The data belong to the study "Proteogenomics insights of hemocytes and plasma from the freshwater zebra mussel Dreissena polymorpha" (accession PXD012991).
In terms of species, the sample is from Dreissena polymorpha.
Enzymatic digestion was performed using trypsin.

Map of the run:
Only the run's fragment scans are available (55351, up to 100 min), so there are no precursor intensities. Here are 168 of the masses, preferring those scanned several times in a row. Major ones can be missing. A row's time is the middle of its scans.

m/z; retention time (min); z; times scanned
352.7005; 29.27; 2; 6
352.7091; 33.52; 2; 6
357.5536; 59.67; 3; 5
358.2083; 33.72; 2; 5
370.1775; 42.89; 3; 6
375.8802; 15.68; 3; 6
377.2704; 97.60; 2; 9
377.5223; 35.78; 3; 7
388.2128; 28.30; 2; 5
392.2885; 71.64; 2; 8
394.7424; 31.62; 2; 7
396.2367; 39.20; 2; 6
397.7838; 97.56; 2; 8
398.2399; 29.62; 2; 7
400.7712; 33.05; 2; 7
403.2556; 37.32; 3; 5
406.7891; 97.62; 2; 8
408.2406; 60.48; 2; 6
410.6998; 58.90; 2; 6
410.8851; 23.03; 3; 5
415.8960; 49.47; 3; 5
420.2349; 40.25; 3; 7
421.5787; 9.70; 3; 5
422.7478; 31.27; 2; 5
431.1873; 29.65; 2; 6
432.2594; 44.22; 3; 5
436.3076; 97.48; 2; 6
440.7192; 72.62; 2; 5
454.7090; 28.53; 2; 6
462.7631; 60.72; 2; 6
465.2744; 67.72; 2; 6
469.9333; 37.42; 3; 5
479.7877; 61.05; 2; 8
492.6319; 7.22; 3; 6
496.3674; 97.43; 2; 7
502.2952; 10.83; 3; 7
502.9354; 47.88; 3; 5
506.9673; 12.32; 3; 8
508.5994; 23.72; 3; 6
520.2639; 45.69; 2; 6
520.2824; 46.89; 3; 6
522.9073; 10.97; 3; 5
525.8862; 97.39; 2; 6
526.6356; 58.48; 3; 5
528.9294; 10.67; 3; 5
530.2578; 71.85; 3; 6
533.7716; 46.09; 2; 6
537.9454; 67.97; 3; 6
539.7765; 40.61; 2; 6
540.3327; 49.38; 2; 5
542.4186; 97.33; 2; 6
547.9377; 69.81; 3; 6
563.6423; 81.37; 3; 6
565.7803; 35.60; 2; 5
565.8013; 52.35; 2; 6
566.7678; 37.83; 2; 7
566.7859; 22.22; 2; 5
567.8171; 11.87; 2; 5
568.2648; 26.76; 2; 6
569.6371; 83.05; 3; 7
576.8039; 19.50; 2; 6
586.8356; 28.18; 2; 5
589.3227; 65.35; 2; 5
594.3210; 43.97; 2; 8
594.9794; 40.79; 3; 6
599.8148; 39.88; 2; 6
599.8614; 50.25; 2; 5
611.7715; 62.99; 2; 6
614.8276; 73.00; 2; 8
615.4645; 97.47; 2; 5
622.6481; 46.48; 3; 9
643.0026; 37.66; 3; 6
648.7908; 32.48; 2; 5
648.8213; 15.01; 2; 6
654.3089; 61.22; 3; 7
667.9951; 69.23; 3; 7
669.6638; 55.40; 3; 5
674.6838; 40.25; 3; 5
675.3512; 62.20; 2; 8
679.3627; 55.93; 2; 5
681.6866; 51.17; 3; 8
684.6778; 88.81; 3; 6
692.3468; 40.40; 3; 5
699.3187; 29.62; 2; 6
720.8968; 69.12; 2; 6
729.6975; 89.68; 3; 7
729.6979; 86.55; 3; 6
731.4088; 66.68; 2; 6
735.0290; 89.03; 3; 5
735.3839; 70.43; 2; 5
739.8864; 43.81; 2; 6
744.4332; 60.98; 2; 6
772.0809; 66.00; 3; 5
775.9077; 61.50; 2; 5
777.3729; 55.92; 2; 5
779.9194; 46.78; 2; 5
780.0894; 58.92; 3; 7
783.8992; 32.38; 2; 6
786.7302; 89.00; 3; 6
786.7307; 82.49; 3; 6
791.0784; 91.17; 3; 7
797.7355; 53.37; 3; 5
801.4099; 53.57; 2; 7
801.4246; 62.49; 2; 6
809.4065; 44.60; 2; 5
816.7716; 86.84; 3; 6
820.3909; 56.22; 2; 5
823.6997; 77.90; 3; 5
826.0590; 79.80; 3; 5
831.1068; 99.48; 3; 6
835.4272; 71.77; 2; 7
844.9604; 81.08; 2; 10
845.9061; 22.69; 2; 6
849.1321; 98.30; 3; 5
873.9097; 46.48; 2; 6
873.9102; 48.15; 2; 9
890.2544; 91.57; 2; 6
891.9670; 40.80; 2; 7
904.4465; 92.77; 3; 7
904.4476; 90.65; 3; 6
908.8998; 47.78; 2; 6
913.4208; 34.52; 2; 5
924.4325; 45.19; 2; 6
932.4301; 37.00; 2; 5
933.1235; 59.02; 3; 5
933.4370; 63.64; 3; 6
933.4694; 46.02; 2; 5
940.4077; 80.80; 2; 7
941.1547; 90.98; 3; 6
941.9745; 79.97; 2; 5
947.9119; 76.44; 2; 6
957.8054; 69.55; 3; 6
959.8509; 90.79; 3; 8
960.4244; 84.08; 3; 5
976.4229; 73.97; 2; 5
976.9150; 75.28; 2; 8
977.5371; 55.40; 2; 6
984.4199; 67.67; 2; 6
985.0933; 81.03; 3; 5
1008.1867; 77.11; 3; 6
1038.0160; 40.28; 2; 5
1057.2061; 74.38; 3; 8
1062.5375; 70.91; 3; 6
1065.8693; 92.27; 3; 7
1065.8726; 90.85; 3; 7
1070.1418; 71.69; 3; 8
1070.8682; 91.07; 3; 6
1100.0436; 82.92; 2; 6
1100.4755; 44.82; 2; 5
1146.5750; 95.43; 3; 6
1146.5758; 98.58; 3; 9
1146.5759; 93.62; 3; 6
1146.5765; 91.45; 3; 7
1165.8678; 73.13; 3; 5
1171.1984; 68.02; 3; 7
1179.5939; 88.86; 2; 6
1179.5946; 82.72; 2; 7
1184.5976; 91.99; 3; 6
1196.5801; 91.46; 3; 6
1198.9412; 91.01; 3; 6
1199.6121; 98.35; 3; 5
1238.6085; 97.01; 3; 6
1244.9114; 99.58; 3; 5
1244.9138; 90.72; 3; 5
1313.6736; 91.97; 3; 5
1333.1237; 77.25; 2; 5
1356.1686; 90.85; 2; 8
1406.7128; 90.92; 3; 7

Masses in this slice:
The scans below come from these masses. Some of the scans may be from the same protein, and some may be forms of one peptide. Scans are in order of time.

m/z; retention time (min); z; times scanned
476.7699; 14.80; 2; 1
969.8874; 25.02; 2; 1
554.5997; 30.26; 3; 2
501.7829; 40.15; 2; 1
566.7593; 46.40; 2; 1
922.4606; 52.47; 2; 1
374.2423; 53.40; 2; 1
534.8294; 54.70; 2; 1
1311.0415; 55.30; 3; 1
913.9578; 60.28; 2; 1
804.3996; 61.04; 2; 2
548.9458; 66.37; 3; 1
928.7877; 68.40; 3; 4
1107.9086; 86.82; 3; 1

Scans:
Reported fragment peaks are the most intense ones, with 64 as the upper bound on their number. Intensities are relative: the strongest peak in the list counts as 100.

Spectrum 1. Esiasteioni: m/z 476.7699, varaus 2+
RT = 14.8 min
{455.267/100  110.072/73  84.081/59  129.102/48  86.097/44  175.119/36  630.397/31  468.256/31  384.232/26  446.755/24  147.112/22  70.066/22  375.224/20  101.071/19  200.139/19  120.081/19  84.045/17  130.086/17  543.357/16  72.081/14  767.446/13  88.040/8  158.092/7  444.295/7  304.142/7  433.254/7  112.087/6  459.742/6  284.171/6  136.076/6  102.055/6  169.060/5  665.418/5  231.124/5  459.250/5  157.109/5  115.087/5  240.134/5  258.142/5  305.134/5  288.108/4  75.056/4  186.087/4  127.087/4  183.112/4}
Fragment matches: y1 +R at 175.119; y4 +AVV at 444.295; y5 +V at 543.357; y6 +S at 630.397; y7 +H at 767.446; y7^2 at 384.232; b2 +GQ at 186.087; y1-18 at 157.109; y7-18^2 at 375.224; b2-17 at 169.060; b3-18 at 305.134; a2 at 158.092; precursor-17^2 at 468.256; imm. V at 72.081; imm. Q-17 at 84.045; imm. Q at 101.071; imm. H at 110.072; imm. R-17 at 112.087
Putative peptide: GQHSVAVVR (0.99)
Source protein: Uncharacterized protein (DPMN_159702, A0A9D4ENS5)

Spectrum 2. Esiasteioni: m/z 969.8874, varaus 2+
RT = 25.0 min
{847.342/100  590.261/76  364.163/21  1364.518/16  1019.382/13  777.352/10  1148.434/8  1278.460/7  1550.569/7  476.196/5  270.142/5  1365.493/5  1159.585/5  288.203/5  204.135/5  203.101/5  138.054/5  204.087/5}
Fragment matches: y2 +GK at 204.135; y3 +C(+57.02) at 364.163; y5 +PE at 590.261; y7 +PC(+57.02) at 847.342; y9 +GD at 1019.382; y10 +E at 1148.434; y12 +SE at 1364.518; y14 +GE at 1550.569; b3-18 at 270.142; int(TT) at 203.101
Putative peptide: VSTTGESEEGDPC(+57.02)PEC(+57.02)GK (0.90)
Source protein: C2H2-type domain-containing protein (DPMN_117238, A0A9D4KQ92)

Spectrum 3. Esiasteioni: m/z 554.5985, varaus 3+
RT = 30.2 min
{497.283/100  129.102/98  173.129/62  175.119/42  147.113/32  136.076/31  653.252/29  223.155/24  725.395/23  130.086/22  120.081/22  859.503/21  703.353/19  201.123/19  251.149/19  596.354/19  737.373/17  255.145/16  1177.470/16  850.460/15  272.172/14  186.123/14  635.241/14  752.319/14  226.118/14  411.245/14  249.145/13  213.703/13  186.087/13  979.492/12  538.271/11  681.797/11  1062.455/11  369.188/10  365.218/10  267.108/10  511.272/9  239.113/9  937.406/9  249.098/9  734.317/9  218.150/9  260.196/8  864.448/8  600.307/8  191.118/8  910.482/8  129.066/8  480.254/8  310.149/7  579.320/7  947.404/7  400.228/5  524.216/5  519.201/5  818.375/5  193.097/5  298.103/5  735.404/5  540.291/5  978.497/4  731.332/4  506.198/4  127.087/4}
Fragment matches: y1 +R at 175.119; y3 +HV at 411.245; y4 +E at 540.291; y5 +Y at 703.353; y6 +D at 818.375; y7 +E at 947.404; y8 +D at 1062.455; y9 +D at 1177.470; y11^2 +GK at 681.797; y12^2 +V at 731.332; b2 +SL at 201.123; a2 at 173.129; imm. Y at 136.076
Putative peptide: SLVGKDDEDYEHVR (0.99)
Source protein: mRNA cap guanine-N(7) methyltransferase (DPMN_176883, A0A9D4EA89)

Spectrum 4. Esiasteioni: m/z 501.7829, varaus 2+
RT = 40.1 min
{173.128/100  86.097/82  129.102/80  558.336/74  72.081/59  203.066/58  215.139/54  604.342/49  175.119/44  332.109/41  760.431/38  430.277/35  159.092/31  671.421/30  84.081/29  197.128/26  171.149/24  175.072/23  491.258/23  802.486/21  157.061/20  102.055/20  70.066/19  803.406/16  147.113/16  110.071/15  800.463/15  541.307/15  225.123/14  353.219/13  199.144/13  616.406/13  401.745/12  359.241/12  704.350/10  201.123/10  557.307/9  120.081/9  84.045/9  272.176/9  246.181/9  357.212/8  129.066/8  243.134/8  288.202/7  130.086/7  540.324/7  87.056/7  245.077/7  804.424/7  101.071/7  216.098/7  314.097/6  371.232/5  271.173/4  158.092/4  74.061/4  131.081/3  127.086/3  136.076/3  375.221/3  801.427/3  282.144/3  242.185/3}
Fragment matches: y1 +R at 175.119; y4 +TTN at 491.258; y5 +L at 604.342; y7 +GV at 760.431; b2 +EI at 243.134; y1-17 at 158.092; b2-18 at 225.123; b3-18 at 282.144; a1 at 102.055; a2 at 215.139; int(GVLT) at 371.232; imm. V at 72.081; imm. T at 74.061; imm. E-18 at 84.045; imm. L/I at 86.097; imm. N at 87.056
Putative peptide: EIGVLTTNR (0.95)
Source protein: t-SNARE coiled-coil homology domain-containing protein (DPMN_079587, A0A9D3YU16)
Another precursor seems to contribute: SDEIQAALR (2+), giving b2 at 203.066; y2 at 288.202; b3 at 332.109; y3 at 359.241; y4 at 430.277; y5 at 558.336; y6 at 671.421; y7 at 800.463

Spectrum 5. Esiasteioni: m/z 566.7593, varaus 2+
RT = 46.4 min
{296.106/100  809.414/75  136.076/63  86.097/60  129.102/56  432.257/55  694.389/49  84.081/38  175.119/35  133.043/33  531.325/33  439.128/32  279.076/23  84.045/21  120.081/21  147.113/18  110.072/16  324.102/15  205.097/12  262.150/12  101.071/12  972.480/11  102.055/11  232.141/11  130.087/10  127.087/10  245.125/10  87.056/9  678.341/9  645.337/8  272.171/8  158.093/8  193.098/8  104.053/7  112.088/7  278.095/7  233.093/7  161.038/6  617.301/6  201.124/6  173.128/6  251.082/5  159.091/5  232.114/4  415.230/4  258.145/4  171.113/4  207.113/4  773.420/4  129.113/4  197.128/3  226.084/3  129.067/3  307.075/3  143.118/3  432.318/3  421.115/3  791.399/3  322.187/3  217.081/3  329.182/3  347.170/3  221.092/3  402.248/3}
Fragment matches: y1 +R at 175.119; y2 +S at 262.150; y4 +GL at 432.257; y5 +V at 531.325; y6 +Y at 694.389; y7 +D at 809.414; y8 +Y at 972.480; b2 +C(+57.02)Y at 324.102; b3 +D at 439.128; y1-17 at 158.093; y2-17 at 245.125; y4-17 at 415.230; y7-18 at 791.399; b3-18 at 421.115; a1 at 133.043; a2 at 296.106; int(GL-28) at 143.118; int(GL) at 171.113; int(LS-28) at 173.128; int(LS) at 201.124; int(GLS) at 258.145; imm. L/I at 86.097; imm. R-17 at 112.088; imm. R at 129.113; imm. Y at 136.076
Putative peptide: C(+57.02)YDYVGLSR (0.99)
Source protein: Di-N-acetylchitobiase (DPMN_062221, A0A9D4HJ44)

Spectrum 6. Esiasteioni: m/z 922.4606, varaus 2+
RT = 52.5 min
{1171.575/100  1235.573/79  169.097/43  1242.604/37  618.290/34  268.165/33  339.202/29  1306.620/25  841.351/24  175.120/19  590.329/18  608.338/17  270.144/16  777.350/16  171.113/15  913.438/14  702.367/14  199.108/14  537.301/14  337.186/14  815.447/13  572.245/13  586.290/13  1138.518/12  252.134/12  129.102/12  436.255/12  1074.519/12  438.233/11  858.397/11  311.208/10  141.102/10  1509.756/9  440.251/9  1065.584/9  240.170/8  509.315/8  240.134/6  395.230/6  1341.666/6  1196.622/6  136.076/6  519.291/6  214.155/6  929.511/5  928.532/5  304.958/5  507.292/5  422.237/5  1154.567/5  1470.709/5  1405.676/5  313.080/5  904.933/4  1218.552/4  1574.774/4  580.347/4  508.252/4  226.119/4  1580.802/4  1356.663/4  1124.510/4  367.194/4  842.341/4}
Fragment matches: y1 +R at 175.120; y4 +YM(+15.99)S at 572.245; y7 +PGD at 841.351; y10 +PTV at 1138.518; y11 +P at 1235.573; y11^2 at 618.290; y12 +A at 1306.620; y13 +V at 1405.676; b2 +TP at 199.108; b3 +A at 270.144; b4 +P at 367.194; b5 +A at 438.233; b6 +V at 537.301; b7 +A at 608.338; y4-64 at 508.252; y7-64 at 777.350; y10-64 at 1074.519; y11-64 at 1171.575; y11-17 at 1218.552; y11-64^2 at 586.290; y12-64 at 1242.604; y16-64 at 1580.802; b3-18 at 252.134; b6-18 at 519.291; b7-18 at 590.329; a2 at 171.113; a4 at 339.202; a7 at 580.347; precursor-17^2 at 913.438; int(PA-28) at 141.102; int(PA) at 169.097; int(APA) at 240.134; int(PAV) at 268.165; int(PAPA) at 337.186; int(PPTV) at 395.230; int(PAPAV) at 436.255; int(PAPAVA) at 507.292; imm. Y at 136.076
Putative peptide: TPAPAVAPPTVPGDYM(+15.99)SR picked at isotope +1 (0.98)
Source protein: t-SNARE coiled-coil homology domain-containing protein (DPMN_079587, A0A9D3YU16)

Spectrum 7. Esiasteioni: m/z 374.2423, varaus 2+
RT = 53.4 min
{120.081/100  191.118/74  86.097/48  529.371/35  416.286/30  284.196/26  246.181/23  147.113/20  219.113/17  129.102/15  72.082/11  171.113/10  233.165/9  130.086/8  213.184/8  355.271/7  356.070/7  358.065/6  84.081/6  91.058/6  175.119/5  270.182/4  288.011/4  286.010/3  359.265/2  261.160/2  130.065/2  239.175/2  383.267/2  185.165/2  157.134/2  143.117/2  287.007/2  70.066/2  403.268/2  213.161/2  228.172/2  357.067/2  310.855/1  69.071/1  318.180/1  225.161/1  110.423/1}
Fragment matches: y1 +K at 147.113; y2 +V at 246.181; y3 +L at 359.265; y4 +G at 416.286; y5 +I at 529.371; b2 +AF at 219.113; y1-18 at 129.102; y1-17 at 130.086; y2-18 at 228.172; a2 at 191.118; int(IG-28) at 143.117; int(IG) at 171.113; int(LV-28) at 185.165; int(LV) at 213.161; int(FI-28) at 233.165; int(FI) at 261.160; int(GLV) at 270.182; int(IGL) at 284.196; int(FIG) at 318.180; int(IGLV) at 383.267; imm. V at 72.082; imm. K-17 at 84.081; imm. L/I at 86.097; imm. F at 120.081
Putative peptide: AFIGLVK (0.98)
Source protein: C2H2-type domain-containing protein (DPMN_117238, A0A9D4KQ92)

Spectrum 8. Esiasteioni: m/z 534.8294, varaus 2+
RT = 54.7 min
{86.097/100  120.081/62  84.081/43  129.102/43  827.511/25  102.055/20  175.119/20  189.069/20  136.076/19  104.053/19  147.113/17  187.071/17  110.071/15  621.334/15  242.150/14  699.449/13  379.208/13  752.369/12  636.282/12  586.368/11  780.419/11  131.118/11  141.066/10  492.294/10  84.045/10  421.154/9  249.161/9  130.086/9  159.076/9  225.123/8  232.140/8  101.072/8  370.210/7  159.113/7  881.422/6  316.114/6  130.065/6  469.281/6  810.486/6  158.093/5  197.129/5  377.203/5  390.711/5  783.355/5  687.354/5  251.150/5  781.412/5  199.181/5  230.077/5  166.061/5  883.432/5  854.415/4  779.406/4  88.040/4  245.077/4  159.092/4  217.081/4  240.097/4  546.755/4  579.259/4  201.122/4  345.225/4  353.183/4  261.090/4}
Fragment matches: y1 +R at 175.119; y2 +G at 232.140; y3 +L at 345.225; y5 +QL at 586.368; y6 +I at 699.449; y7 +Q at 827.511; b2 +IQ at 242.150; b3 +Q at 370.210; y1-17 at 158.093; y7-17 at 810.486; b2-17 at 225.123; b3-17 at 353.183; imm. Q-17 at 84.045; imm. L/I at 86.097; imm. Q at 101.072
Putative peptide: IQQIQLLGR (0.99)
Source protein: Golgi-associated PDZ and coiled-coil motif-containing protein (DPMN_046034, A0A9D4D607)
Another precursor seems to contribute: ADEMELGFR (2+), giving b2 at 187.071; b3 at 316.114; y3 at 379.208; y4 at 492.294; y5 at 621.334; y7 at 881.422

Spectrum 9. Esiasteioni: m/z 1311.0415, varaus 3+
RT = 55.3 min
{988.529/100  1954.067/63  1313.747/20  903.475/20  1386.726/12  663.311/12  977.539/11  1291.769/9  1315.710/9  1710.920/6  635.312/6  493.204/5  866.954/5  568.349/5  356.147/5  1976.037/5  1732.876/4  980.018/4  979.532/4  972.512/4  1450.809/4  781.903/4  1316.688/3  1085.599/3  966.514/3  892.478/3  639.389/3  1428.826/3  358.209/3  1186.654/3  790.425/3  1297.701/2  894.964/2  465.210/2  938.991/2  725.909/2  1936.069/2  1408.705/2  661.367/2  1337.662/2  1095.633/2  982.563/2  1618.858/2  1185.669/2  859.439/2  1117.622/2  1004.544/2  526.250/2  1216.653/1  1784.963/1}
Fragment matches: none made
Putative peptide: unknown

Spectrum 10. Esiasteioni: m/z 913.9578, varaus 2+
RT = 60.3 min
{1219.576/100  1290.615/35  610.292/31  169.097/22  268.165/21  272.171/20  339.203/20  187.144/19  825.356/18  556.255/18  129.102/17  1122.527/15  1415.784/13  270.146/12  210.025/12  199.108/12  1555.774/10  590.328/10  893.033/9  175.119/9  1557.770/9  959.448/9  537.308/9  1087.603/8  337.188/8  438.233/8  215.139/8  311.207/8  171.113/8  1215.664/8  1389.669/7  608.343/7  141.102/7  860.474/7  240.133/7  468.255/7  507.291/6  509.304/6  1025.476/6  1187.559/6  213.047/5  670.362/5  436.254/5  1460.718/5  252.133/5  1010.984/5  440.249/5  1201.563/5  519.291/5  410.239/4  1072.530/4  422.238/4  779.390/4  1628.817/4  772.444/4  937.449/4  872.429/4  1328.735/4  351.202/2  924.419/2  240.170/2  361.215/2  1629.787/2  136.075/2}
Fragment matches: y1 +R at 175.119; y4 +YMS at 556.255; y7 +PGD at 825.356; y8 +V at 924.419; y9 +T at 1025.476; y10 +P at 1122.527; y11 +P at 1219.576; y11^2 at 610.292; y12 +A at 1290.615; y13 +V at 1389.669; y14 +A at 1460.718; y15 +P at 1557.770; y15^2 at 779.390; y16 +A at 1628.817; b2 +TP at 199.108; b3 +A at 270.146; b5 +PA at 438.233; b6 +V at 537.308; b7 +A at 608.343; y11-18 at 1201.563; b3-18 at 252.133; b6-18 at 519.291; b7-18 at 590.328; a2 at 171.113; a5 at 410.239; a6 at 509.304; int(PA-28) at 141.102; int(PA) at 169.097; int(APA) at 240.133; int(PAV) at 268.165; int(PAPA) at 337.188; int(APAV) at 339.203; int(PAPAV) at 436.254; int(PAPAVA) at 507.291; imm. Y at 136.075
Putative peptide: TPAPAVAPPTVPGDYMSR (0.99)
Source protein: t-SNARE coiled-coil homology domain-containing protein (DPMN_079587, A0A9D3YU16)

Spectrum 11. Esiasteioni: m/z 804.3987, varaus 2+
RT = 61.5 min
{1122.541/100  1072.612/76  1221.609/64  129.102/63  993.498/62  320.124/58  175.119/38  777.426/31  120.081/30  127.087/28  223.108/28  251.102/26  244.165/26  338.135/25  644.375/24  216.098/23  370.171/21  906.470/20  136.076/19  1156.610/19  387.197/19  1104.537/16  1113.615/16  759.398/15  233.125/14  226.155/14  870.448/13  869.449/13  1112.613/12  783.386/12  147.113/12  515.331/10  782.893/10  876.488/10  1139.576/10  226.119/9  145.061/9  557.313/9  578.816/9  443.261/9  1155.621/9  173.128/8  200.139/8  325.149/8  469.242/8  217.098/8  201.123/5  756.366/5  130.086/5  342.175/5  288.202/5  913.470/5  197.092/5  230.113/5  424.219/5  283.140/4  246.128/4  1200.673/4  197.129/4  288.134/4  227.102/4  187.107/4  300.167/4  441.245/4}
Fragment matches: none made
Putative peptide: none found

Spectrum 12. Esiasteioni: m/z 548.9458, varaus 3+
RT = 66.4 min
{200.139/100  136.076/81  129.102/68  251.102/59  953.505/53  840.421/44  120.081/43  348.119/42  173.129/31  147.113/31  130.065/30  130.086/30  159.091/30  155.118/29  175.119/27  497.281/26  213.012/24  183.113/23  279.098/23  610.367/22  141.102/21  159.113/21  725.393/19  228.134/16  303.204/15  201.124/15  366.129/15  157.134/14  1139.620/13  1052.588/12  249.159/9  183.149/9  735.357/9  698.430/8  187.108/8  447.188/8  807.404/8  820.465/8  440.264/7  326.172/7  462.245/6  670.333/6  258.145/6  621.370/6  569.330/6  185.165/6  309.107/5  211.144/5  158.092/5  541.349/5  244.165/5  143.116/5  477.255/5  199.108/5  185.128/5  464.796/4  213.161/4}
Fragment matches: y1 +K at 147.113; y3 +GV at 303.204; y4 +H at 440.264; y5 +G at 497.281; y6 +I at 610.367; y7 +D at 725.393; y8 +D at 840.421; y9 +L at 953.505; y9^2 at 477.255; b2 +NI at 228.134; y1-18 at 129.102; y1-17 at 130.086; a2 at 200.139; int(SV-28) at 159.113; int(VL-28) at 185.165; int(SV) at 187.108; int(VL) at 213.161; int(YS) at 251.102; int(DY) at 279.098; int(DYS-18) at 348.119; int(DYS) at 366.129; imm. Y at 136.076
Putative peptide: NIDYSVLDDIGHGVK (0.99)
Source protein: t-SNARE coiled-coil homology domain-containing protein (DPMN_079587, A0A9D3YU16)

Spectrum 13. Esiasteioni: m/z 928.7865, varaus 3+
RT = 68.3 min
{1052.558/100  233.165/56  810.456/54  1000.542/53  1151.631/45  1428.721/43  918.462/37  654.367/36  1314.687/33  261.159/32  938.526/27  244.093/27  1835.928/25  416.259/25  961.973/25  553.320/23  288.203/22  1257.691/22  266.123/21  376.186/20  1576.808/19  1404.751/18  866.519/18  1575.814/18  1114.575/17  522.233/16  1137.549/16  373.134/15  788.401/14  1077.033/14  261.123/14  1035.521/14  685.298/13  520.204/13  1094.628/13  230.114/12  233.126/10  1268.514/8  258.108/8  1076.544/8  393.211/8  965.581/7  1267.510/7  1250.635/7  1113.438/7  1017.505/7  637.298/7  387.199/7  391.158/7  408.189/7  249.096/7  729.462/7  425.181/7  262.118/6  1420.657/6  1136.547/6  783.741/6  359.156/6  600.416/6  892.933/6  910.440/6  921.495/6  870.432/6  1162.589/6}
Fragment matches: y2 +IR at 288.203; y3 +Q at 416.259; y4 +H at 553.320; y5 +T at 654.367; y7 +GV at 810.456; y8 +Q at 938.526; y9 +N at 1052.558; y10 +V at 1151.631; y11 +Y at 1314.687; y12 +N at 1428.721; y13 +F at 1575.814; y13^2 at 788.401; y15 +PY at 1835.928; y15^2 at 918.462; y16^2 +S at 961.973; y18^2 +TQ at 1076.544; b2 +IF at 261.159; b3 +D at 376.186; y8-17 at 921.495; y9-17 at 1035.521; y17-17^2 at 1017.505; a2 at 233.165; int(TQ) at 230.114; int(DQ) at 244.093; int(QE) at 258.108; int(PY) at 261.123; int(FN) at 262.118; int(QET) at 359.156; int(DQE) at 373.134; int(FDQ) at 391.158; int(PYF) at 408.189; int(YFN) at 425.181; int(FDQE) at 520.204; int(PYFN) at 522.233; int(PYFNY) at 685.298; y13 13C at 1576.808
Putative peptide: IFDQETQSPYFNYVNQGVTHQIR (0.99)
Source protein: Di-N-acetylchitobiase (DPMN_062221, A0A9D4HJ44)
Another precursor seems to contribute: HQEEIEEEENLFYEVHEVVVRK (3+), giving b2 at 266.123; y5 at 600.416; y6 at 729.462; y7 at 866.519; y9 at 1094.628; y10 at 1257.691; b10 at 1267.510

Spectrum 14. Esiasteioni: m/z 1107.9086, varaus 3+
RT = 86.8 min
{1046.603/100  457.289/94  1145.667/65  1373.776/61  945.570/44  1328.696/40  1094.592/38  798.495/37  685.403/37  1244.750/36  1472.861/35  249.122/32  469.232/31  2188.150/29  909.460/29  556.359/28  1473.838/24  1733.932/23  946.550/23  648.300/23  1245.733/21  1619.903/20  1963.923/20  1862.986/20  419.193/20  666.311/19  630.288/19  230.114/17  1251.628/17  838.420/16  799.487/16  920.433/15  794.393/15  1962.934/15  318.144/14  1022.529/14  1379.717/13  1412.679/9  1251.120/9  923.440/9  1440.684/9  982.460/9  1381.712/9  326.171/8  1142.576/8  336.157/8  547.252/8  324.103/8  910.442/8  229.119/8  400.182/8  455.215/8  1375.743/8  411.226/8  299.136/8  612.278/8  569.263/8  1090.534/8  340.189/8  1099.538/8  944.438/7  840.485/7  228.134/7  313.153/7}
Fragment matches: y4 at 457.289; y5 +V at 556.359; y6 +E at 685.403; y7 +I at 798.495; y8 +F at 945.570; y9 +T at 1046.603; y10 +V at 1145.667; y11 +V at 1244.750; y12 +E at 1373.776; y13 +V at 1472.861; y14 +F at 1619.903; y15 +N at 1733.932; y16 +E at 1862.986; y19 +PEV at 2188.150; y19^2 at 1094.592; y23^2 at 1328.696; b2 +TF at 249.122; b3 +S at 336.157; b6 +TQT at 666.311; b3-18 at 318.144; b4-18 at 419.193; b5-18 at 547.252; b6-18 at 648.300; int(EV) at 229.119; int(TQ) at 230.114; int(PEV) at 326.171; int(PIE) at 340.189; int(EPEV) at 455.215; int(PIEE) at 469.232
Putative peptide: TFSTQTPIEEPEVENFVEVVTFIEVPGKR (0.90)
Source protein: C2H2-type domain-containing protein (DPMN_117238, A0A9D4KQ92)

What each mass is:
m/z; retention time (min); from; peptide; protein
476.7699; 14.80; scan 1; GQHSVAVVR; Uncharacterized protein (A0A9D4ENS5)
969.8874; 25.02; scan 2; VSTTGESEEGDPC(+57.02)PEC(+57.02)GK; C2H2-type domain-containing protein (A0A9D4KQ92)
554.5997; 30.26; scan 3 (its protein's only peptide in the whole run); SLVGKDDEDYEHVR; mRNA cap guanine-N(7) methyltransferase (A0A9D4EA89) (rests on one peptide)
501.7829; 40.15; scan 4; EIGVLTTNR; t-SNARE coiled-coil homology domain-containing protein (A0A9D3YU16)
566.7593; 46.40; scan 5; C(+57.02)YDYVGLSR; Di-N-acetylchitobiase (A0A9D4HJ44)
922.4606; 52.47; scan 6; TPAPAVAPPTVPGDYM(+15.99)SR picked at isotope +1; t-SNARE coiled-coil homology domain-containing protein (A0A9D3YU16)
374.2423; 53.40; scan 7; AFIGLVK; C2H2-type domain-containing protein (A0A9D4KQ92)
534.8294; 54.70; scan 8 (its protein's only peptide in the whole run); IQQIQLLGR; Golgi-associated PDZ and coiled-coil motif-containing protein (A0A9D4D607) (rests on one peptide)
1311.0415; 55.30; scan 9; not assigned; -
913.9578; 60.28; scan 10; TPAPAVAPPTVPGDYMSR; t-SNARE coiled-coil homology domain-containing protein (A0A9D3YU16)
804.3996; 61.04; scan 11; not assigned; -
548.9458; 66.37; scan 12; NIDYSVLDDIGHGVK; t-SNARE coiled-coil homology domain-containing protein (A0A9D3YU16)
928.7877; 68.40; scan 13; IFDQETQSPYFNYVNQGVTHQIR; Di-N-acetylchitobiase (A0A9D4HJ44)
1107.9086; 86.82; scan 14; TFSTQTPIEEPEVENFVEVVTFIEVPGKR; C2H2-type domain-containing protein (A0A9D4KQ92)

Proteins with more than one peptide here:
- Scans 2, 7 and 14: 3 peptides of C2H2-type domain-containing protein (DPMN_117238, A0A9D4KQ92). These scans cover residues 378-406, 475-481 and 509-526 of its 837 residues.
- Scans 4, 6, 10 and 12: 3 peptides of t-SNARE coiled-coil homology domain-containing protein (DPMN_079587, A0A9D3YU16). These scans cover residues 108-116, 144-158 and 231-248 of its 357 residues.
- Scans 5 and 13: 2 peptides of Di-N-acetylchitobiase (DPMN_062221, A0A9D4HJ44). These scans cover residues 189-197 and 304-326 of its 389 residues.